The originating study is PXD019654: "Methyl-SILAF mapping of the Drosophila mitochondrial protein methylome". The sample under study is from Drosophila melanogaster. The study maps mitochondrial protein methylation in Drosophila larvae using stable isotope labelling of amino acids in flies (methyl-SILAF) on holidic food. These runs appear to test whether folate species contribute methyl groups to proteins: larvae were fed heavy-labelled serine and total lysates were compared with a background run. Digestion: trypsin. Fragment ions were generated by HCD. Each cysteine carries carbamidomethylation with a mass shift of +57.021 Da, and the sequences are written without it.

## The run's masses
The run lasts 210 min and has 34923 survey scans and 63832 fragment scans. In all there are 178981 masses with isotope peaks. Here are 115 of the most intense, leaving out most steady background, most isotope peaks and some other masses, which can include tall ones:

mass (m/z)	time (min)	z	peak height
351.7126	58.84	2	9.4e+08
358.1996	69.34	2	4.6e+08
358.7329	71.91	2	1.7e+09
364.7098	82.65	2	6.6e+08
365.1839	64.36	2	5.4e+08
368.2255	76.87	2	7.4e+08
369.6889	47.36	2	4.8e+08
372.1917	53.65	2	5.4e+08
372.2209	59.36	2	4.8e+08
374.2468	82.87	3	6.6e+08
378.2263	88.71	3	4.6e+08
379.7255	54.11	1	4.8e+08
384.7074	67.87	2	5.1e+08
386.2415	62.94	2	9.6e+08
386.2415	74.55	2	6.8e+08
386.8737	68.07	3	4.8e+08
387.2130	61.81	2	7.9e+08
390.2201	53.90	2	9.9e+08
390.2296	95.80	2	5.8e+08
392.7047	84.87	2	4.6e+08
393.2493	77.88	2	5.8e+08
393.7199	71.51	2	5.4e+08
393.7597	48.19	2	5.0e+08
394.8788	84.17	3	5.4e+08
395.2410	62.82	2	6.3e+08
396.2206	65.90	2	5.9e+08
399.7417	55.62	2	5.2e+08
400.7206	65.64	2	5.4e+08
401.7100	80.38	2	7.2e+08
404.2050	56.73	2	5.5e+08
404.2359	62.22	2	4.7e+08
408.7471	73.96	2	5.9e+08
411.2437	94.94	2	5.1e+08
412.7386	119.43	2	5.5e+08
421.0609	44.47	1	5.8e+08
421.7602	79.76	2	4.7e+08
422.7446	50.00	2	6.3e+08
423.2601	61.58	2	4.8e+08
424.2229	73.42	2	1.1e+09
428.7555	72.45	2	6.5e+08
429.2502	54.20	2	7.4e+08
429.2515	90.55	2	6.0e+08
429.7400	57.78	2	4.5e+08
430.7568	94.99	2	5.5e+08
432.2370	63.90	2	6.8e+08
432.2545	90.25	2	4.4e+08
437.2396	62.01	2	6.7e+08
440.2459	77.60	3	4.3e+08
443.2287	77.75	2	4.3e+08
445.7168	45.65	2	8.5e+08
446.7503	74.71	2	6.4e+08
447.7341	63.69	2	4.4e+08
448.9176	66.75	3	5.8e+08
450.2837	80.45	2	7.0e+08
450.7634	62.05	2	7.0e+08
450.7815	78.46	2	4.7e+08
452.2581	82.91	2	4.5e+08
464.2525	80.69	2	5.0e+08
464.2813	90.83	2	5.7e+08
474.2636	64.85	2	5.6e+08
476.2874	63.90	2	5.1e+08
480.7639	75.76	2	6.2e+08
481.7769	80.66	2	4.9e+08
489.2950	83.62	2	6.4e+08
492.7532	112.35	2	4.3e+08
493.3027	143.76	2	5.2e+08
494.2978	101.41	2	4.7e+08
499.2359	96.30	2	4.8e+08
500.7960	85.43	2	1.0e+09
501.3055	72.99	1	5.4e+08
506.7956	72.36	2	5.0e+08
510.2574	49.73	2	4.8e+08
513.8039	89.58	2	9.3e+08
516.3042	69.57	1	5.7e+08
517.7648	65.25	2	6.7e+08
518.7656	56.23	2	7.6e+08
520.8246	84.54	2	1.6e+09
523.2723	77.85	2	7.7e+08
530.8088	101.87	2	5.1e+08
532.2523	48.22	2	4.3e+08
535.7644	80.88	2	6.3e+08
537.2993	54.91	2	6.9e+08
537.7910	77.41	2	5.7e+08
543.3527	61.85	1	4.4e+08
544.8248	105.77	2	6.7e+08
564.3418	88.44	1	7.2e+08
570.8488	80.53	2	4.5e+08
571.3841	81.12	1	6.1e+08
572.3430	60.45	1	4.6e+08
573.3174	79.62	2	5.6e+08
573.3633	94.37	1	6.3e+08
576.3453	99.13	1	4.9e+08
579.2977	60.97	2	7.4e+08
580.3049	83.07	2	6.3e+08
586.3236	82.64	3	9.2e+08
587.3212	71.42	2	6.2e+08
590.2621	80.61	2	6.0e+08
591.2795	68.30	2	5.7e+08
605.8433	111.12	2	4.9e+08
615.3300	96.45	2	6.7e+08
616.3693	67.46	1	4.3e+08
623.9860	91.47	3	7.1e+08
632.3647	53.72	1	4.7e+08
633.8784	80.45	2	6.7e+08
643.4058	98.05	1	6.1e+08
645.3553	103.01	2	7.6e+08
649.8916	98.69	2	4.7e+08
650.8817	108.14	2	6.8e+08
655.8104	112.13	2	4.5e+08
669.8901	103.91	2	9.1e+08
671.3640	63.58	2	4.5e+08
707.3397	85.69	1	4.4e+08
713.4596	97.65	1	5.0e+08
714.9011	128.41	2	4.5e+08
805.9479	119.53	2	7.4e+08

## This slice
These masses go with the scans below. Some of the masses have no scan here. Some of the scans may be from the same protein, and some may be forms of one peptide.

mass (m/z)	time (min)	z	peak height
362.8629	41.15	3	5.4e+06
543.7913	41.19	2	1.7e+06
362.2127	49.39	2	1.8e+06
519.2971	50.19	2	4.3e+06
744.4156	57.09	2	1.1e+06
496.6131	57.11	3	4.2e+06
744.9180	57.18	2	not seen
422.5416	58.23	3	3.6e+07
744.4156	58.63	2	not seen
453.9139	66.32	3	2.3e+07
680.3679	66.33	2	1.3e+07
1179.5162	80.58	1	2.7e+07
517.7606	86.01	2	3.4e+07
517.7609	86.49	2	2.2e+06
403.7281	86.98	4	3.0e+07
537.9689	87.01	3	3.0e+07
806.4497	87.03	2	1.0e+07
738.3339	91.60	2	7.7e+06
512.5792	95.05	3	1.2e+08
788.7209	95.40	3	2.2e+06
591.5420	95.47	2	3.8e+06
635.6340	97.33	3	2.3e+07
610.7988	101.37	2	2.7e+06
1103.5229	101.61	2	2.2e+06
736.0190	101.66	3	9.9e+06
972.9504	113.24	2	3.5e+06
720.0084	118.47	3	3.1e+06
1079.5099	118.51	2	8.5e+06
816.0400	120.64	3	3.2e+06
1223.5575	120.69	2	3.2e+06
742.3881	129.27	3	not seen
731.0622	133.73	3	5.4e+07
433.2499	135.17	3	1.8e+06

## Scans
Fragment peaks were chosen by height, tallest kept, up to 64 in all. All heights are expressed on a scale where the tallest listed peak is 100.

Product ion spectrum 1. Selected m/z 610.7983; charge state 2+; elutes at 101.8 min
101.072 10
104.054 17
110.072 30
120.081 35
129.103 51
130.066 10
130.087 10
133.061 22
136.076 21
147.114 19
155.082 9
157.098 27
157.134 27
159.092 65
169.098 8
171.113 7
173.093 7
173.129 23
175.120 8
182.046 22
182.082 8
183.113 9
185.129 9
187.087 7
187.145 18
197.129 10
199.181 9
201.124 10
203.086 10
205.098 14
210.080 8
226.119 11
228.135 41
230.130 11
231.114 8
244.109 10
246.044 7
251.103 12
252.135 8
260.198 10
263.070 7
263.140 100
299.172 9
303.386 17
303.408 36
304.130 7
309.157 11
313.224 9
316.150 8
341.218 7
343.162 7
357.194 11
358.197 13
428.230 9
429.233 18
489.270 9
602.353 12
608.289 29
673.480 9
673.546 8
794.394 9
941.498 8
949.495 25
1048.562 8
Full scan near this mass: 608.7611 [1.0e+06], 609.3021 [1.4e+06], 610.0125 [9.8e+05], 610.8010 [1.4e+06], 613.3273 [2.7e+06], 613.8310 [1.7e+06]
Explained peaks: 147.114 y1 +K, 260.198 y2 +L, 489.270 y4 +ND, 602.353 y5 +L, 263.070 b2 +DM(ox), 129.103 y1-H2O, 130.087 y1-NH3, 358.197 y3-NH3, 941.498 y8-NH3, 101.072 immonium Q, 104.054 immonium M
Candidate sequences:
* DM(ox)QDILNDLK, probability 90%
From: GH08937p (ND-24, Q7JYN2)

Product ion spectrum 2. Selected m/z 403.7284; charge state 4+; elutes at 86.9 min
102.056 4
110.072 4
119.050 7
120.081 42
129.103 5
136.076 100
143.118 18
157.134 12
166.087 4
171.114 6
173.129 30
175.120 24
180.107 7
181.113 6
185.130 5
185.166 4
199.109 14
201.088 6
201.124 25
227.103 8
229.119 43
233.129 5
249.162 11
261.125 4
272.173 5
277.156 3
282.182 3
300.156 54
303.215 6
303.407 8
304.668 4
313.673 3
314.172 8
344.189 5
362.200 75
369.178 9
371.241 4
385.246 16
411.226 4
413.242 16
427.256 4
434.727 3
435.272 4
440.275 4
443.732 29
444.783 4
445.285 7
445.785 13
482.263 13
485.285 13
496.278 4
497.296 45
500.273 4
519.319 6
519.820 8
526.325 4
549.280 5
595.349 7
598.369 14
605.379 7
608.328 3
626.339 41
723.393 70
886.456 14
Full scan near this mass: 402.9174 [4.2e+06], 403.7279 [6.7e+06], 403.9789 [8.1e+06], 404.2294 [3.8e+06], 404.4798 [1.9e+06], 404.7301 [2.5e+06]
Explained peaks: 175.120 y1 +R, 303.215 y2 +K, 440.275 y3 +H, 497.296 y4 +G, 626.339 y5 +E, 313.673 y5++, 723.393 y6 +P, 362.200 y6++, 886.456 y7 +Y, 443.732 y7++, 500.273 y8++ +I, 229.119 b2 +VE, 300.156 b3 +A, 413.242 b4 +I, 526.325 b5 +L, 608.328 y5-H2O, 304.668 y5-H2O++, 434.727 y7-H2O++, 595.349 b6-H2O, 201.124 a2, 385.246 a4, 157.134 internal AI-CO, 185.130 internal AI, 199.109 internal PE-CO, 201.088 internal EA, 227.103 internal PE, 233.129 internal YP-CO, 249.162 internal IY-CO, 261.125 internal YP, 277.156 internal IY, 314.172 internal EAI, 427.256 internal EAIL, 549.280 internal PEGHK, 102.056 immonium E, 110.072 immonium H, 136.076 immonium Y
Candidate sequences:
* VEAILSIYPEGHKR, probability 99%
From: GH08937p (ND-24, Q7JYN2)

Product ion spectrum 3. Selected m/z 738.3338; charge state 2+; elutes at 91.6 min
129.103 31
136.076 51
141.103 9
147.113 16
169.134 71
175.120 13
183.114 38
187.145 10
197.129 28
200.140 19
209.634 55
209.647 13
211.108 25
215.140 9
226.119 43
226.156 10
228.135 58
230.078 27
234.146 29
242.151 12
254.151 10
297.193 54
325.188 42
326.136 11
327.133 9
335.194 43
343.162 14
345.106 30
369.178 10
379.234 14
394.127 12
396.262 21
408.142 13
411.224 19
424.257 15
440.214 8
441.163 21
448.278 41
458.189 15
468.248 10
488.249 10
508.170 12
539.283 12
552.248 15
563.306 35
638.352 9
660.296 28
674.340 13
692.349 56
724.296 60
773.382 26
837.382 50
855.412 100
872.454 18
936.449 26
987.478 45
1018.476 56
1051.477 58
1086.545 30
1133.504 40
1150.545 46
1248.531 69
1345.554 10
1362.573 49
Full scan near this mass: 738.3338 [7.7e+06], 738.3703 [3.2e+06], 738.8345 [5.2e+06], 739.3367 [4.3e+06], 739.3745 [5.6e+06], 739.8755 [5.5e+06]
Explained peaks: 147.113 y1 +K, 234.146 y2 +S, 335.194 y3 +T, 448.278 y4 +L, 563.306 y5 +D, 692.349 y6 +E, 855.412 y7 +Y, 1018.476 y8 +Y, 1133.504 y9 +D, 1248.531 y10 +D, 1362.573 y11 +N, 228.135 b2 +IN, 343.162 b3 +D, 458.189 b4 +D, 129.103 y1-H2O, 674.340 y6-H2O, 1345.554 y11-NH3, 211.108 b2-NH3, 326.136 b3-NH3, 441.163 b4-NH3, 200.140 a2, 187.145 internal LT-CO, 197.129 internal LT-H2O, 215.140 internal LT, 230.078 internal ND, 327.133 internal YY, 345.106 internal NDD, 394.127 internal DDY, 408.142 internal YED, 508.170 internal NDDY, 136.076 immonium Y
Candidate sequences:
* INDDYYEDLTSK, probability 99%
From: GH08937p (ND-24, Q7JYN2)

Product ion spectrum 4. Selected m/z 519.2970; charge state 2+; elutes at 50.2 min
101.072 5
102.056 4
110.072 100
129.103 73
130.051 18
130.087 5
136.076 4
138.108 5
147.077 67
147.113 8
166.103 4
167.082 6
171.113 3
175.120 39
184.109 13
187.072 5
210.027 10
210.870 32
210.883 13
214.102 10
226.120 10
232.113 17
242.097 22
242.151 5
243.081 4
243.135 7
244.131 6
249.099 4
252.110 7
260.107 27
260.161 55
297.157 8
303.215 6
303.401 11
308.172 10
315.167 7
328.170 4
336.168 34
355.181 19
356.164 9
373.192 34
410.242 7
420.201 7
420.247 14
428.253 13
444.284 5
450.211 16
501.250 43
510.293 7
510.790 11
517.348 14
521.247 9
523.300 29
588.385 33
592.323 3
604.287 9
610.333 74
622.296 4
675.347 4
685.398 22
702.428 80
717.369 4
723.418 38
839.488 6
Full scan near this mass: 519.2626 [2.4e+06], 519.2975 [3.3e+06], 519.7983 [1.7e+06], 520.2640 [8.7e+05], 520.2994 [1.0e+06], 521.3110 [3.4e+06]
Explained peaks: 175.120 y1 +R, 523.300 y5, 610.333 y6 +S, 723.418 y7 +I, 187.072 b2 +AD, 315.167 b3 +K, 428.253 b4 +I, 592.323 y6-H2O, 297.157 b3-H2O, 410.242 b4-H2O
Candidate sequences:
* ADKISPPGPR, probability 90%
From: GH08937p (ND-24, Q7JYN2)

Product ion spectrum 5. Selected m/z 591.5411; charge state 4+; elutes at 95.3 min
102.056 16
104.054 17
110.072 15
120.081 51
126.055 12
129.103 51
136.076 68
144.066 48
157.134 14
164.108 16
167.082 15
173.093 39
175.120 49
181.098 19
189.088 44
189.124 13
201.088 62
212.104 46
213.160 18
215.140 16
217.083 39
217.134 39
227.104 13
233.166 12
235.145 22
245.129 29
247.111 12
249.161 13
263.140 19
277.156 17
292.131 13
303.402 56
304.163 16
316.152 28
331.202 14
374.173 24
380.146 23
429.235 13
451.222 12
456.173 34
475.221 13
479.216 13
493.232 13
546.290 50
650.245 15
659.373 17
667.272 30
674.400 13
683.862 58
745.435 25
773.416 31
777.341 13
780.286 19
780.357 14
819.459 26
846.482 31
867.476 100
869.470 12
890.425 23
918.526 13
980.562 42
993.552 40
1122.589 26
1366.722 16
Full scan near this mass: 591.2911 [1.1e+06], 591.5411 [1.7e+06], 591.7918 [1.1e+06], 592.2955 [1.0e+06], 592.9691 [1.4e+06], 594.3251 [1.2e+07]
Explained peaks: 175.120 y1 +R, 674.400 y5, 745.435 y6 +A, 846.482 y7 +T, 993.552 y8 +F, 1122.589 y9 +E, 1366.722 y11 +PF, 683.862 y11++, 217.083 b2 +DT, 189.088 a2, 374.173 internal PFE, 456.173 internal PEDN, 667.272 internal PEDNPN, 102.056 immonium E, 120.081 immonium F
Candidate sequences:
* DTPEDNPNIPFEFTAENKKR via the M+1 peak, probability 85%
From: GH08937p (ND-24, Q7JYN2)

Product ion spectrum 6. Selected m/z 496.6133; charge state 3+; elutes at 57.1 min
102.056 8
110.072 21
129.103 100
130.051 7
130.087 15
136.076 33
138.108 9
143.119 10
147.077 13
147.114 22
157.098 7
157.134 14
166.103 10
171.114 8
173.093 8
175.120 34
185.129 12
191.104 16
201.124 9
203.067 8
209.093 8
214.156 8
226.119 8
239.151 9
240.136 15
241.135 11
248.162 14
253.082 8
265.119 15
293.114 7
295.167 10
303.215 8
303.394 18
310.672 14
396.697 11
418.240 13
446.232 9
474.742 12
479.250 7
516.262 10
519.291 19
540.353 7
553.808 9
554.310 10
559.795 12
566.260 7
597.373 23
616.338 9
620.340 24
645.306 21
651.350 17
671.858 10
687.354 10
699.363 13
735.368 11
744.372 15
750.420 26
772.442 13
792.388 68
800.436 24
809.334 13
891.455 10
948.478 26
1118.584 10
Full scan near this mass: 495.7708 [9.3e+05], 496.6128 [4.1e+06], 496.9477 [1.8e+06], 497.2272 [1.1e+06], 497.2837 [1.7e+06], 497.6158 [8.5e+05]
Explained peaks: 175.120 y1 +R, 418.240 y3 +KD, 519.291 y4 +T, 620.340 y5 +T, 310.672 y5++, 735.368 y6 +D, 792.388 y7 +G, 396.697 y7++, 891.455 y8 +V, 446.232 y8++, 948.478 y9 +G, 474.742 y9++, 1118.584 y11 +GI, 559.795 y11++, 616.338 y12++ +L, 540.353 b5, 597.373 b6 +G, 671.858 y13-NH3++, 239.151 b2-H2O, 240.136 b2-NH3
Candidate sequences:
* KQLGIGVGDTTKDR, probability 99%
From: GH08937p (ND-24, Q7JYN2)

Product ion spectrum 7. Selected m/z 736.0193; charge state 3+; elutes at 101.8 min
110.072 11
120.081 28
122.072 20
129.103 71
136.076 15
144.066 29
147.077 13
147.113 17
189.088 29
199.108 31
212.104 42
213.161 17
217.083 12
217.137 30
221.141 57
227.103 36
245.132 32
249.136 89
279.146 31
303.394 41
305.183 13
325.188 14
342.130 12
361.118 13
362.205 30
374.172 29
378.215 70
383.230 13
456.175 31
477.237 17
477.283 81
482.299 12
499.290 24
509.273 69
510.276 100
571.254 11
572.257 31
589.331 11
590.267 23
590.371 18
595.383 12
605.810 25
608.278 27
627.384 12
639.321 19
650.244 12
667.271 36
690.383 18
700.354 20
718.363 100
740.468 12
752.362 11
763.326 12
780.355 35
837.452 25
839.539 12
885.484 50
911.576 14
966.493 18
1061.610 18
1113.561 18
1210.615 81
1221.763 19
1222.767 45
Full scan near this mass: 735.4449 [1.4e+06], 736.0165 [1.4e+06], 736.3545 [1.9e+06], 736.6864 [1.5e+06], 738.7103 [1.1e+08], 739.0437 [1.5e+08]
Explained peaks: 147.113 y1 +K, 589.331 y5, 690.383 y6 +T, 837.452 y7 +F, 966.493 y8 +E, 1113.561 y9 +F, 1210.615 y10 +P, 605.810 y10++, 217.083 b2 +DT, 129.103 y1-H2O, 189.088 a2, 120.081 immonium F
Candidate sequences:
* DTPEDNPNIPFEFTAENKK, probability 90%
From: GH08937p (ND-24, Q7JYN2)

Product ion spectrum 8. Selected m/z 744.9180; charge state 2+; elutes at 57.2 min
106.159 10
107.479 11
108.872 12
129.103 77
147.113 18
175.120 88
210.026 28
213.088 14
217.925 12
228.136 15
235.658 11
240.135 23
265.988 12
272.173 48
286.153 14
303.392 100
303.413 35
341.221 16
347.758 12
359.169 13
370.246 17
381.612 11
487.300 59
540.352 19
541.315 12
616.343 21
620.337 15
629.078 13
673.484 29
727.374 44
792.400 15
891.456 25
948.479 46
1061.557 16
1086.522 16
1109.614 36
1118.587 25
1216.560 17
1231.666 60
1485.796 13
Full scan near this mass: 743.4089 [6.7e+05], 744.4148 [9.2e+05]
Explained peaks: 175.120 y1 +R, 620.337 y5, 891.456 y8 +VGD, 948.479 y9 +G, 1061.557 y10 +I, 1118.587 y11 +G, 1231.666 y12 +L, 616.343 y12++, 370.246 b3 +KQL, 540.352 b5 +GI, 240.135 b2-NH3, 228.136 internal GIG, 341.221 internal LGIG
Candidate sequences:
* KQLGIGVGDTTKDR via the M+1 peak, probability 99%
From: GH08937p (ND-24, Q7JYN2)

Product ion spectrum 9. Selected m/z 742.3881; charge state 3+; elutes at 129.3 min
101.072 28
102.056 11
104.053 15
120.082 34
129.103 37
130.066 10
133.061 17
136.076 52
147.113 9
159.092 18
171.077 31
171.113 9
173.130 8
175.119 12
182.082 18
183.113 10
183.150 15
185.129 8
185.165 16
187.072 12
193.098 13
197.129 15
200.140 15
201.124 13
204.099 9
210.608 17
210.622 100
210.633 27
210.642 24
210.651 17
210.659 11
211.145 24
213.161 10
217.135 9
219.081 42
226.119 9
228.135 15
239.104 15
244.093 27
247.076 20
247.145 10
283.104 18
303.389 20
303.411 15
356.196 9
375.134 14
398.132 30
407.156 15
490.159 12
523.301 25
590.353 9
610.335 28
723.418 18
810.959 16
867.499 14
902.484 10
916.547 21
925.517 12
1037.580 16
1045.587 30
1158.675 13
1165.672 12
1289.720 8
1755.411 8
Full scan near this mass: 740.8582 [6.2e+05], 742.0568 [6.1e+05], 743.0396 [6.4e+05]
Explained peaks: 175.119 y1 +R, 523.301 y5, 610.335 y6 +S, 723.418 y7 +I, 1037.580 y10 +ADK, 1165.672 y11 +K, 810.959 y15++, 867.499 y16++ +I, 247.076 b2 +DM, 375.134 b3 +Q, 490.159 b4 +D, 219.081 a2, 101.072 immonium Q, 104.053 immonium M
Candidate sequences:
* DMQDILNDLKADKISPPGPR via the M+2 peak, probability 98%
From: GH08937p (ND-24, Q7JYN2)

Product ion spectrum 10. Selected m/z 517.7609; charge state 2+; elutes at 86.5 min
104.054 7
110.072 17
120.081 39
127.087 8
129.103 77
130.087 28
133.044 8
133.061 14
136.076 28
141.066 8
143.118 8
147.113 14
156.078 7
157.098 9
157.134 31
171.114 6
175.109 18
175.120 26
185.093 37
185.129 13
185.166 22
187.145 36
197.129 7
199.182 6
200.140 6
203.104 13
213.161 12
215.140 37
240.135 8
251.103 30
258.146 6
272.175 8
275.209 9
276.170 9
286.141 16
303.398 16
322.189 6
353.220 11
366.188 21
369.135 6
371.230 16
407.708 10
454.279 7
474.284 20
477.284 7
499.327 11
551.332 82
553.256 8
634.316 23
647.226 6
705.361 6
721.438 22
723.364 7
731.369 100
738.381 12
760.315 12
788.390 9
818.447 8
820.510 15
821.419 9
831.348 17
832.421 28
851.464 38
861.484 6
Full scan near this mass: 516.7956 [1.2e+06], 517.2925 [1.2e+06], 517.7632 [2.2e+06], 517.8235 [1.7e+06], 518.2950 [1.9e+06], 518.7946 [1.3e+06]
Explained peaks: 175.120 y1 +R, 474.284 y3 +WL, 634.316 y4 +C, 731.369 y5 +P, 366.188 y5++, 832.421 y6 +T, 203.104 b2 +TT, 407.708 y6-H2O++, 185.093 b2-H2O, 286.141 b3-H2O, 175.109 a2, 133.044 immonium C(cam)
Candidate sequences:
* TTTPCWLR, probability 99%
From: GH08937p (ND-24, Q7JYN2)

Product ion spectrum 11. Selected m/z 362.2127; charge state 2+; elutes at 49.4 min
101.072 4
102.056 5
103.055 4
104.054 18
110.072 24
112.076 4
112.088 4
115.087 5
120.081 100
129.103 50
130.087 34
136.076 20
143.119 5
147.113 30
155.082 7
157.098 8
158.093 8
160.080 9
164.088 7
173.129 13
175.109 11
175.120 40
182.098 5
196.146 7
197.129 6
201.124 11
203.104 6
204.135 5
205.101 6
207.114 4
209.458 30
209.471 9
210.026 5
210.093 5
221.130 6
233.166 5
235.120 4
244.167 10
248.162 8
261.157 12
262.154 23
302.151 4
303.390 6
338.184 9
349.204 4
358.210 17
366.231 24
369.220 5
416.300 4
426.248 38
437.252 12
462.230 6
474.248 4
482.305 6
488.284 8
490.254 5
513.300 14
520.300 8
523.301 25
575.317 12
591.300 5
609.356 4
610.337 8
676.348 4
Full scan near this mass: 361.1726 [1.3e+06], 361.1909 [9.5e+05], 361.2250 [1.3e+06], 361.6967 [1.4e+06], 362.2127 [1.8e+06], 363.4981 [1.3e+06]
Against scan 4, this peptide measures about 314.17 Da lighter. The peaks in common include scan 4's y1, y5 and y6.
Explained peaks: 175.120 y1 +R, 426.248 y4 +PGP, 523.301 y5 +P, 262.154 y5++, 610.337 y6 +S, 201.124 b2 +IS, 158.093 y1-NH3, 173.129 a2, 112.088 immonium R-NH3
Candidate sequences:
* ISPPGPR, probability 90%
From: GH08937p (ND-24, Q7JYN2)

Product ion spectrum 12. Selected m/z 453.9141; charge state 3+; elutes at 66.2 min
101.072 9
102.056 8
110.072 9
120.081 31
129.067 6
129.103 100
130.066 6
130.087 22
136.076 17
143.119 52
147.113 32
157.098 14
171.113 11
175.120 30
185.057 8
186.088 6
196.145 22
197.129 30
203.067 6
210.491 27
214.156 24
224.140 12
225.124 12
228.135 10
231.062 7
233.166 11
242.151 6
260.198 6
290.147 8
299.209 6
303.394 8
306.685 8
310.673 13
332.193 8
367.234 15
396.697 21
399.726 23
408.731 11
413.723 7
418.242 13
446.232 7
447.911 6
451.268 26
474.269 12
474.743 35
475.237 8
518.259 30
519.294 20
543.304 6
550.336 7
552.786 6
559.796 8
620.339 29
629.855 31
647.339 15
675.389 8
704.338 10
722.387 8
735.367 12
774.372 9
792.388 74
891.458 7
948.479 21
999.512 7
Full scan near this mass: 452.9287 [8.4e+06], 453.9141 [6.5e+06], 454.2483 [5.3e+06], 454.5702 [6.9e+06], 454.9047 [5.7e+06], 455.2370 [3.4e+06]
Compared with scan 6, this peptide measures about 128.10 Da lighter. The peaks in common include that scan's y6, y7, y7++, y8, y8++, y9, y9++ and y11++.
Explained peaks: 175.120 y1 +R, 290.147 y2 +D, 418.242 y3 +K, 519.294 y4 +T, 620.339 y5 +T, 310.673 y5++, 735.367 y6 +D, 792.388 y7 +G, 396.697 y7++, 891.458 y8 +V, 446.232 y8++, 948.479 y9 +G, 474.743 y9++, 559.796 y11++ +GI, 242.151 b2 +QL, 774.372 y7-H2O, 224.140 b2-H2O, 225.124 b2-NH3, 451.268 b5-H2O, 550.336 b6-H2O, 722.387 b8-H2O, 101.072 a1, 214.156 a2, 447.911 parent-H2O+++, 228.135 internal GIG
Candidate sequences:
* QLGIGVGDTTKDR, probability 99%
From: GH08937p (ND-24, Q7JYN2)

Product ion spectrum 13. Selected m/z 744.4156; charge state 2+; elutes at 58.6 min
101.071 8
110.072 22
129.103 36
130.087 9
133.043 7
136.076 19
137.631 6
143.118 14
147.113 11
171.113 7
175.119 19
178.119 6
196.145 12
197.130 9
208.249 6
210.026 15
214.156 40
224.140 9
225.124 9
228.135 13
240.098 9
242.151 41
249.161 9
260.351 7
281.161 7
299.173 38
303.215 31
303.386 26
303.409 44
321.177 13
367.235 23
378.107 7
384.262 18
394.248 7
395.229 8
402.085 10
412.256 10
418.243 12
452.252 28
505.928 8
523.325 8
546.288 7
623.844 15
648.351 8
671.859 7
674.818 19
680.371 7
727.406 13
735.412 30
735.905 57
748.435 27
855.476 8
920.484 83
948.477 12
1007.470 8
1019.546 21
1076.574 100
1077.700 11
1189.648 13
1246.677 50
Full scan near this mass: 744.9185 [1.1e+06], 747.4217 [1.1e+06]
Against scan 12, this peptide measures about 128.10 Da heavier. Recurring here: that scan's b2. Moved by the same mass: scan 12's y1 to 303.215 (y2 here), y2 to 418.243 (y3 here), y5 to 748.435 (y6 here), y7 to 920.484 (y8 here), y8 to 1019.546 (y9 here).
Explained peaks: 147.113 y1 +K, 303.215 y2 +R, 418.243 y3 +D, 748.435 y6 +TTK, 920.484 y8 +GD, 1019.546 y9 +V, 1076.574 y10 +G, 1189.648 y11 +I, 1246.677 y12 +G, 623.844 y12++, 242.151 b2 +QL, 299.173 b3 +G, 412.256 b4 +I, 129.103 y1-H2O, 130.087 y1-NH3, 224.140 b2-H2O, 225.124 b2-NH3, 281.161 b3-H2O, 394.248 b4-H2O, 395.229 b4-NH3, 452.252 b5-NH3, 101.071 a1, 214.156 a2, 384.262 a4, 735.412 parent-H2O++, 735.905 parent-NH3++, 143.118 internal LG-CO, 171.113 internal LG, 228.135 internal GIG
Candidate sequences:
* QLGIGVGDTTKDRK, probability 99%
From: GH08937p (ND-24, Q7JYN2)

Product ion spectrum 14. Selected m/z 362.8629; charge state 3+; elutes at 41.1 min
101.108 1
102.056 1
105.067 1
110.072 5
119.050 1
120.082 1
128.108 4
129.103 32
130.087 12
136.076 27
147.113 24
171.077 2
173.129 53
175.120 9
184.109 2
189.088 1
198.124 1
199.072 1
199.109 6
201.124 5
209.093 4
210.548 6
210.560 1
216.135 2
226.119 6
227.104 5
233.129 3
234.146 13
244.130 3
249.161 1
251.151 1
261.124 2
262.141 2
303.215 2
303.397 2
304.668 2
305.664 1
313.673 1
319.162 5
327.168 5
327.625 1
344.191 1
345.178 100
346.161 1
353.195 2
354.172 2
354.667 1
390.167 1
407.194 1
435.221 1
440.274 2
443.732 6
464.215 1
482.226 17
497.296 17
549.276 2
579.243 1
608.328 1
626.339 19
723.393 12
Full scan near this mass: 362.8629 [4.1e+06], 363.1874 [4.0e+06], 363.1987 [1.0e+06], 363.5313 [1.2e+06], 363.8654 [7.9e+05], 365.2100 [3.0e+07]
Compared with scan 2, this peptide measures about 525.32 Da lighter. Shared peaks include scan 2's y1, y2, y3, y4, y5, y5++, y6 and y7++.
Explained peaks: 175.120 y1 +R, 303.215 y2 +K, 440.274 y3 +H, 497.296 y4 +G, 626.339 y5 +E, 313.673 y5++, 723.393 y6 +P, 443.732 y7++ +Y, 201.124 b2 +SI, 608.328 y5-H2O, 304.668 y5-H2O++, 353.195 y6-H2O++, 435.221 y7-NH3++, 173.129 a2, 390.167 internal YPE, 549.276 internal PEGHK, 101.108 immonium K, 102.056 immonium E, 110.072 immonium H, 136.076 immonium Y
Candidate sequences:
* SIYPEGHKR, probability 99%
From: GH08937p (ND-24, Q7JYN2)

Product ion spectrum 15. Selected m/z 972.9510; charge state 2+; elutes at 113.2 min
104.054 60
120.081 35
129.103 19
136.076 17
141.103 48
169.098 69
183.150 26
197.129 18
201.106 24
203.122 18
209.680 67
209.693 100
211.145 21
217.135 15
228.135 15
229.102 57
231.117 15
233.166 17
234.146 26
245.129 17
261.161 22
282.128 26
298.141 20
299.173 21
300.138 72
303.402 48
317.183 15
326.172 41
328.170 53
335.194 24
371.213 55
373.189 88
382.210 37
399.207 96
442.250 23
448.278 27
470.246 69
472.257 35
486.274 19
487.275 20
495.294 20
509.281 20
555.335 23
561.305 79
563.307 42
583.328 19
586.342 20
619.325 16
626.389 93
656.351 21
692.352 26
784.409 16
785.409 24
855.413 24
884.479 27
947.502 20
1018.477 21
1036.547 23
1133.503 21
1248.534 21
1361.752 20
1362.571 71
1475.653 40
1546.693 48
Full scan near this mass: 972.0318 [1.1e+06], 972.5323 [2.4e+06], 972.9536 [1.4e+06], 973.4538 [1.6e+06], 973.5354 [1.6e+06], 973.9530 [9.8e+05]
Relative to scan 3, this peptide measures about 469.23 Da heavier. The peaks in common include scan 3's y4, y5, y6, y7, y8, y9, y10 and y11.
Explained peaks: 234.146 y2 +SK, 335.194 y3 +T, 448.278 y4 +L, 563.307 y5 +D, 692.352 y6 +E, 855.413 y7 +Y, 1018.477 y8 +Y, 1133.503 y9 +D, 1248.534 y10 +D, 1362.571 y11 +N, 1475.653 y12 +I, 1546.693 y13 +A, 169.098 b2 +AP, 300.138 b3 +M, 399.207 b4 +V, 470.246 b5 +A, 583.328 b6 +I, 129.103 y1-H2O, 317.183 y3-H2O, 282.128 b3-H2O, 141.103 a2, 371.213 a4, 442.250 a5, 555.335 a6, 299.173 internal AIN, 328.170 internal PMV, 104.054 immonium M, 136.076 immonium Y
Candidate sequences:
* APMVAINDDYYEDLTSK, probability 99%
From: GH08937p (ND-24, Q7JYN2)

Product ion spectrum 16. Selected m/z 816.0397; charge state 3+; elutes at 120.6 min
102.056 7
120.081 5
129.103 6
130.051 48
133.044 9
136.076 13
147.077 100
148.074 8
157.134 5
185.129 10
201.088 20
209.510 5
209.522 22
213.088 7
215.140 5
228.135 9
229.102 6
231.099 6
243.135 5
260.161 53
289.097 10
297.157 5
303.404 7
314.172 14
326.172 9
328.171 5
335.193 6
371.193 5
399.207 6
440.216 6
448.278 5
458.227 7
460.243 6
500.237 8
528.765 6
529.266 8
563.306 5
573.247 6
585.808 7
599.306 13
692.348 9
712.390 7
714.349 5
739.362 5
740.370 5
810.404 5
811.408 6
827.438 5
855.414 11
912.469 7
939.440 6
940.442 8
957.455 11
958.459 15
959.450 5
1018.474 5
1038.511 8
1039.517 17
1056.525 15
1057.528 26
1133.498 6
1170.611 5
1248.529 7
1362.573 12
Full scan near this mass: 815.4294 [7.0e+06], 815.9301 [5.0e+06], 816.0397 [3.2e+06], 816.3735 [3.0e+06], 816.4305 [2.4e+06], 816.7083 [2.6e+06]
Against scan 15, this peptide measures about 501.21 Da heavier. Shared peaks include that scan's y4, y5, y6, y7, y8, y9, y10 and y11.
Explained peaks: 335.193 y3 +TSK, 448.278 y4 +L, 563.306 y5 +D, 692.348 y6 +E, 855.414 y7 +Y, 1018.474 y8 +Y, 1133.498 y9 +D, 1248.529 y10 +D, 1362.573 y11 +N, 289.097 b3 +GAC, 573.247 b6 +VNA, 129.103 y1-H2O, 102.056 immonium E, 133.044 immonium C(cam), 136.076 immonium Y
Candidate sequences:
* GACVNAPMVAINDDYYEDLTSK, probability 90%
From: GH08937p (ND-24, Q7JYN2)

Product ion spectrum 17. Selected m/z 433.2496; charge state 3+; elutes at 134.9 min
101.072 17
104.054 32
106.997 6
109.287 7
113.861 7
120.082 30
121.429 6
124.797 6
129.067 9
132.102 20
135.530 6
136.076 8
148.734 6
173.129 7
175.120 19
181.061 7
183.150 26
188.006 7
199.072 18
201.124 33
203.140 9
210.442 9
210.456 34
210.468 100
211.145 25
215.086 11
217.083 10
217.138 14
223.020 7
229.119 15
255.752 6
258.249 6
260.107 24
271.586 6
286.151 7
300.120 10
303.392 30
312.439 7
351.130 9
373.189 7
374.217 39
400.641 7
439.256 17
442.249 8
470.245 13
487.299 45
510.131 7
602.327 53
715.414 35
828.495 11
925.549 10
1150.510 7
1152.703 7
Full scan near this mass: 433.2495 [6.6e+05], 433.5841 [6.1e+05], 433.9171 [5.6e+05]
Explained peaks: 175.120 y1 +R, 374.217 y3 +AQ, 487.299 y4 +L, 602.327 y5 +D, 715.414 y6 +L, 828.495 y7 +L, 925.549 y8 +P, 129.067 b2 +GA, 260.107 b3 +M, 373.189 b4 +I, 470.245 b5 +P, 286.151 y2-NH3, 101.072 a2, 442.249 a5, 439.256 internal PLLD, 104.054 immonium M
Candidate sequences:
* GAMIPLLDLAQR, probability 99%
From: GH08937p (ND-24, Q7JYN2)

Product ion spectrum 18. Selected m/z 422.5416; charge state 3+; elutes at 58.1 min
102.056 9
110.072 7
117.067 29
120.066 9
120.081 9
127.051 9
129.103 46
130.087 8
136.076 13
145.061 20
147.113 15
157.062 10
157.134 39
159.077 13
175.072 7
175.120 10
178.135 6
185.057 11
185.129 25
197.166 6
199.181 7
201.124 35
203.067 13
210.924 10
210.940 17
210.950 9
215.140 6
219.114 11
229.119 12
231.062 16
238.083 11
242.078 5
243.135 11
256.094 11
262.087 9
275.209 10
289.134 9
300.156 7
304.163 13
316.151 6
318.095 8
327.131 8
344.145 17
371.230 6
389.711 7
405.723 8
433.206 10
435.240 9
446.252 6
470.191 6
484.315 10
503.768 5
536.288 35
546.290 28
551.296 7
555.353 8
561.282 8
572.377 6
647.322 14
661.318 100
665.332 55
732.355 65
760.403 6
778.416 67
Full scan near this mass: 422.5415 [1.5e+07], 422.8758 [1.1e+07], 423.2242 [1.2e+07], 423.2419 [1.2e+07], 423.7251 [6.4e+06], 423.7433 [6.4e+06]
Explained peaks: 147.113 y1 +K, 275.209 y2 +K, 435.240 y3 +C, 536.288 y4 +T, 665.332 y5 +E, 778.416 y6 +L, 389.711 y6++, 446.252 y7++ +I, 503.768 y8++ +D, 561.282 y9++ +D, 145.061 b2 +GS, 129.103 y1-H2O, 130.087 y1-NH3, 647.322 y5-H2O, 760.403 y6-H2O, 127.051 b2-H2O, 242.078 b3-H2O, 470.191 b5-H2O, 117.067 a2, 318.095 internal SDD, 344.145 internal DDI, 102.056 immonium E
Candidate sequences:
* GSDDILETCKK, probability 99%
From: GH08937p (ND-24, Q7JYN2)

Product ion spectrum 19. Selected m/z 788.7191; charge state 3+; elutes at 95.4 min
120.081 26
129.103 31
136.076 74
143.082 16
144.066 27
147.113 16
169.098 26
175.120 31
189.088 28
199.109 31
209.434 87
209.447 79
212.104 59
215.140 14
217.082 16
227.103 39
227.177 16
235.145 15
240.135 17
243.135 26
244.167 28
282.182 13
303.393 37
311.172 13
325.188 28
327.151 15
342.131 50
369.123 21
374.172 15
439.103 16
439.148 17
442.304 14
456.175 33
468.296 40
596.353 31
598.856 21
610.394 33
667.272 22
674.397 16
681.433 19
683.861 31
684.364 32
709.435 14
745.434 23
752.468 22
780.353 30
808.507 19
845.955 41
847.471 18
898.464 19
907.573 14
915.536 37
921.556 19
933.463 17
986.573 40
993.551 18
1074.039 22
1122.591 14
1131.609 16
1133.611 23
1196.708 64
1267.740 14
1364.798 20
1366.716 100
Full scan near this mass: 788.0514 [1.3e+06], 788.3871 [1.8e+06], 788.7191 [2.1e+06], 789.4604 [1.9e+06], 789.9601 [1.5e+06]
Explained peaks: 175.120 y1 +R, 674.397 y5, 745.434 y6 +A, 993.551 y8 +FT, 1122.591 y9 +E, 1366.716 y11 +PF, 683.861 y11++, 845.955 y14++ +PNI, 217.082 b2 +DT, 189.088 a2, 120.081 immonium F, 684.364 y11++ isotope
Candidate sequences:
* DTPEDNPNIPFEFTAENKKR via the M+2 peak, probability 80%
* DTPEDN(deam)PNIPFEFTAENKKR via the M+1 peak, probability 10%
From: GH08937p (ND-24, Q7JYN2)

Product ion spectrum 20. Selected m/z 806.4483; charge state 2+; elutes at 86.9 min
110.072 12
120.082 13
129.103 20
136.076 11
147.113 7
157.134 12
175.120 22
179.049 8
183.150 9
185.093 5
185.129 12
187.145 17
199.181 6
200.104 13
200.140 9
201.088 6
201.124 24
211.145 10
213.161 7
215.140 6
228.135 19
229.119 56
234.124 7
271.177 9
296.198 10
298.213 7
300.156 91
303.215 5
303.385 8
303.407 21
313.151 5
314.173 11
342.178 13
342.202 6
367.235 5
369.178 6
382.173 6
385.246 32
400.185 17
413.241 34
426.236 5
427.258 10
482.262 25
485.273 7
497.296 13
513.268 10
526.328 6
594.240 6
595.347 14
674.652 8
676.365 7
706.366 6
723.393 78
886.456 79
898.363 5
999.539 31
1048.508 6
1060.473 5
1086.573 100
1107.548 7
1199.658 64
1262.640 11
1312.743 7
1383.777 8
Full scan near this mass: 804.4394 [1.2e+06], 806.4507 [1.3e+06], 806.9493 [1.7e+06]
The same neutral mass as scan 2, at another charge and at about the same time. The peaks in common include that scan's b3, b4, b5, y1, y2, y4, y6 and y7.
Explained peaks: 175.120 y1 +R, 303.215 y2 +K, 497.296 y4 +GH, 723.393 y6 +PE, 886.456 y7 +Y, 999.539 y8 +I, 1086.573 y9 +S, 1199.658 y10 +L, 1312.743 y11 +I, 1383.777 y12 +A, 229.119 b2 +VE, 300.156 b3 +A, 413.241 b4 +I, 526.328 b5 +L, 706.366 y6-NH3, 595.347 b6-H2O, 201.124 a2, 385.246 a4, 157.134 internal AI-CO, 185.129 internal AI, 201.088 internal EA, 298.213 internal AIL, 314.173 internal EAI, 427.258 internal EAIL, 110.072 immonium H, 136.076 immonium Y
Candidate sequences:
* VEAILSIYPEGHKR, probability 99%
From: GH08937p (ND-24, Q7JYN2)

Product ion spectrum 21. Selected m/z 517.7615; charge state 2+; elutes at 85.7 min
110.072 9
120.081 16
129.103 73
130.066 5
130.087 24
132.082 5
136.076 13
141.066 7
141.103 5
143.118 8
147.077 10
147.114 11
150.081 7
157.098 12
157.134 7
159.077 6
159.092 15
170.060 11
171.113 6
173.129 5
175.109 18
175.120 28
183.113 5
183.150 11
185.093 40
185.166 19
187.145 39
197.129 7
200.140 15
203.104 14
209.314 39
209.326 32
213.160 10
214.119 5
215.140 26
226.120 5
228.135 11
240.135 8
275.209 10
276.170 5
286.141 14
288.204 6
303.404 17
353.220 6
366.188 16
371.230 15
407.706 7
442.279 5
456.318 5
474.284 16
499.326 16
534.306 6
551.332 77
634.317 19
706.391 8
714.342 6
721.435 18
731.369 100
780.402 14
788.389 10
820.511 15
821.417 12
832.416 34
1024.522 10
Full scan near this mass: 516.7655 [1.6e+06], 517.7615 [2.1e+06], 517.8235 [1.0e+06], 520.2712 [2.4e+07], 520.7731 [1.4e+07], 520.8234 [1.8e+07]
The same precursor as scan 10. The peaks in common include scan 10's b2, y1, y3, y4, y5, y5++ and y6.
Explained peaks: 175.120 y1 +R, 288.204 y2 +L, 474.284 y3 +W, 634.317 y4 +C, 731.369 y5 +P, 366.188 y5++, 832.416 y6 +T, 203.104 b2 +TT, 714.342 y5-NH3, 407.706 y6-H2O++, 185.093 b2-H2O, 286.141 b3-H2O, 175.109 a2, 159.092 immonium W
Candidate sequences:
* TTTPCWLR, probability 99%
From: GH08937p (ND-24, Q7JYN2)

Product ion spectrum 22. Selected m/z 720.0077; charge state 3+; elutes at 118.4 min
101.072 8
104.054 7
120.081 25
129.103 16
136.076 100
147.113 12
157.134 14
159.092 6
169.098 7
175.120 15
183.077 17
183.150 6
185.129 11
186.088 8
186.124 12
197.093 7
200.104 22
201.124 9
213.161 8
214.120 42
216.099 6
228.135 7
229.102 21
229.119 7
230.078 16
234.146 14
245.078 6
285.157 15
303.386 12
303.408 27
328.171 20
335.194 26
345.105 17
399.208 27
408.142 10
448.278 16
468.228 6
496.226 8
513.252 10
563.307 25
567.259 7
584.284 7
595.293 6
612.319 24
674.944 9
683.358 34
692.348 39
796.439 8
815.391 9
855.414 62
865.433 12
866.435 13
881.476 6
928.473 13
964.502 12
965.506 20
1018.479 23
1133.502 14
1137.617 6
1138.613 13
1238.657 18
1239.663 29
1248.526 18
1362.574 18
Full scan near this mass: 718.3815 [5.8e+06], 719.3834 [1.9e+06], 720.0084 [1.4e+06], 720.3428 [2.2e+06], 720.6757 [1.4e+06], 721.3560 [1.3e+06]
Against scan 15, the neutral mass is about 213.11 Da heavier. Recurring here: that scan's y4, y5, y6, y7, y8, y9, y10 and y11. Moved by the same mass: that scan's b3 to 513.252 (b5 here), b4 to 612.319 (b6 here), b5 to 683.358 (b7 here), b6 to 796.439 (b8 here).
Explained peaks: 147.113 y1 +K, 234.146 y2 +S, 335.194 y3 +T, 448.278 y4 +L, 563.307 y5 +D, 692.348 y6 +E, 855.414 y7 +Y, 1018.479 y8 +Y, 1133.502 y9 +D, 567.259 y9++, 1248.526 y10 +D, 1362.574 y11 +N, 214.120 b2 +VN, 285.157 b3 +A, 513.252 b5 +PM, 612.319 b6 +V, 683.358 b7 +A, 796.439 b8 +I, 129.103 y1-H2O, 197.093 b2-NH3, 496.226 b5-NH3, 595.293 b6-NH3, 186.124 a2, 157.134 internal AI-CO, 169.098 internal AP, 185.129 internal AI, 186.088 internal NA, 201.124 internal DL-CO, 228.135 internal IN, 229.102 internal PM, 229.119 internal DL, 230.078 internal ND, 245.078 internal ED, 328.171 internal PMV, 345.105 internal NDD, 399.208 internal APMV, 408.142 internal YED, 104.054 immonium M, 136.076 immonium Y
Candidate sequences:
* VNAPMVAINDDYYEDLTSK, probability 99%
From: GH08937p (ND-24, Q7JYN2)

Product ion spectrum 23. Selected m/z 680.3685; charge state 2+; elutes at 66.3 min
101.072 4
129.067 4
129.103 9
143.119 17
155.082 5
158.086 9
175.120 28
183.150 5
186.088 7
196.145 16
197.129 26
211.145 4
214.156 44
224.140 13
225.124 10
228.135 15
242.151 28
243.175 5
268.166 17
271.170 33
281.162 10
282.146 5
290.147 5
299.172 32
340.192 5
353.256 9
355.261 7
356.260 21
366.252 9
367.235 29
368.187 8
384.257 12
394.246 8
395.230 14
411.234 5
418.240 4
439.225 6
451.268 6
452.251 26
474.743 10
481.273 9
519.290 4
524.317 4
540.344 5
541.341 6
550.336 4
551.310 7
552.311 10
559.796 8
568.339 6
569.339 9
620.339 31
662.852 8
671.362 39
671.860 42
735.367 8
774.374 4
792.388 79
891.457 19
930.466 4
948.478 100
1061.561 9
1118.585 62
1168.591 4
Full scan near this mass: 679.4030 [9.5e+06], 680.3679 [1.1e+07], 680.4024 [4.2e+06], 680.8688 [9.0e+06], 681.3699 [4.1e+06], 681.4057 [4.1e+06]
Same neutral mass as scan 12, at another charge and at about the same time. The peaks in common include that scan's y4, y5, y6, y7, y8, y9, y9++ and y11++.
Explained peaks: 175.120 y1 +R, 290.147 y2 +D, 418.240 y3 +K, 519.290 y4 +T, 620.339 y5 +T, 735.367 y6 +D, 368.187 y6++, 792.388 y7 +G, 891.457 y8 +V, 948.478 y9 +G, 474.743 y9++, 1061.561 y10 +I, 1118.585 y11 +G, 559.796 y11++, 242.151 b2 +QL, 299.172 b3 +G, 774.374 y7-H2O, 930.466 y9-H2O, 224.140 b2-H2O, 225.124 b2-NH3, 281.162 b3-H2O, 282.146 b3-NH3, 394.246 b4-H2O, 395.230 b4-NH3, 451.268 b5-H2O, 452.251 b5-NH3, 550.336 b6-H2O, 1168.591 b12-NH3, 101.072 a1, 214.156 a2, 671.362 parent-H2O++, 671.860 parent-NH3++, 228.135 internal GIG
Candidate sequences:
* QLGIGVGDTTKDR, probability 99%
From: GH08937p (ND-24, Q7JYN2)

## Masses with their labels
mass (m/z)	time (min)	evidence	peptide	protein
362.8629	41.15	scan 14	SIYPEGHKR	ND-24
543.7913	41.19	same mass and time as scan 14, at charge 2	SIYPEGHKR	ND-24
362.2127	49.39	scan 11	ISPPGPR	ND-24
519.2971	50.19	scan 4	ADKISPPGPR	ND-24
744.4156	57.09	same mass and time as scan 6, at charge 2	KQLGIGVGDTTKDR	ND-24
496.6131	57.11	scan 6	KQLGIGVGDTTKDR	ND-24
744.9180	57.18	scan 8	KQLGIGVGDTTKDR via the M+1 peak	ND-24
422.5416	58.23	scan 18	GSDDILETCKK	ND-24
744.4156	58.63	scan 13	QLGIGVGDTTKDRK	ND-24
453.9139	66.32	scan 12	QLGIGVGDTTKDR	ND-24
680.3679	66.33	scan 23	QLGIGVGDTTKDR	ND-24
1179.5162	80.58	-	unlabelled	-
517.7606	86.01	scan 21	TTTPCWLR	ND-24
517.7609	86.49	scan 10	TTTPCWLR	ND-24
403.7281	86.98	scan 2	VEAILSIYPEGHKR	ND-24
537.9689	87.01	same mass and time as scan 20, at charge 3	VEAILSIYPEGHKR	ND-24
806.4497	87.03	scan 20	VEAILSIYPEGHKR	ND-24
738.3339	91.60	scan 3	INDDYYEDLTSK	ND-24
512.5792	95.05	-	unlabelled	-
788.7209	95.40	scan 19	DTPEDNPNIPFEFTAENKKR via the M+2 peak (uncertain)	ND-24
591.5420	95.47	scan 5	DTPEDNPNIPFEFTAENKKR via the M+1 peak	ND-24
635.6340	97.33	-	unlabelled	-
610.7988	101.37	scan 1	DM(ox)QDILNDLK	ND-24
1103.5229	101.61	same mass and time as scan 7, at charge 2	DTPEDNPNIPFEFTAENKK	ND-24
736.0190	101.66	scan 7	DTPEDNPNIPFEFTAENKK	ND-24
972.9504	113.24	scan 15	APMVAINDDYYEDLTSK	ND-24
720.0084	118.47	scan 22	VNAPMVAINDDYYEDLTSK	ND-24
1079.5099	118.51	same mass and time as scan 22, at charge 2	VNAPMVAINDDYYEDLTSK	ND-24
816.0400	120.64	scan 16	GACVNAPMVAINDDYYEDLTSK	ND-24
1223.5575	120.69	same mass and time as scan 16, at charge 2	GACVNAPMVAINDDYYEDLTSK	ND-24
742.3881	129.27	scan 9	DMQDILNDLKADKISPPGPR via the M+2 peak	ND-24
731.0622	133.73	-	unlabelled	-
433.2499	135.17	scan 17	GAMIPLLDLAQR	ND-24

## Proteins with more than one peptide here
- Scans 1, 2, 3, 4, 5, 6, 7, 8, 9, 10, 11, 12, 13, 14, 15, 16, 17, 18, 19, 20, 21, 22 and 23: 18 peptides of GH08937p (ND-24, Q7JYN2). These scans cover residues 63-108, 156-188 and 198-239 of its 269 residues.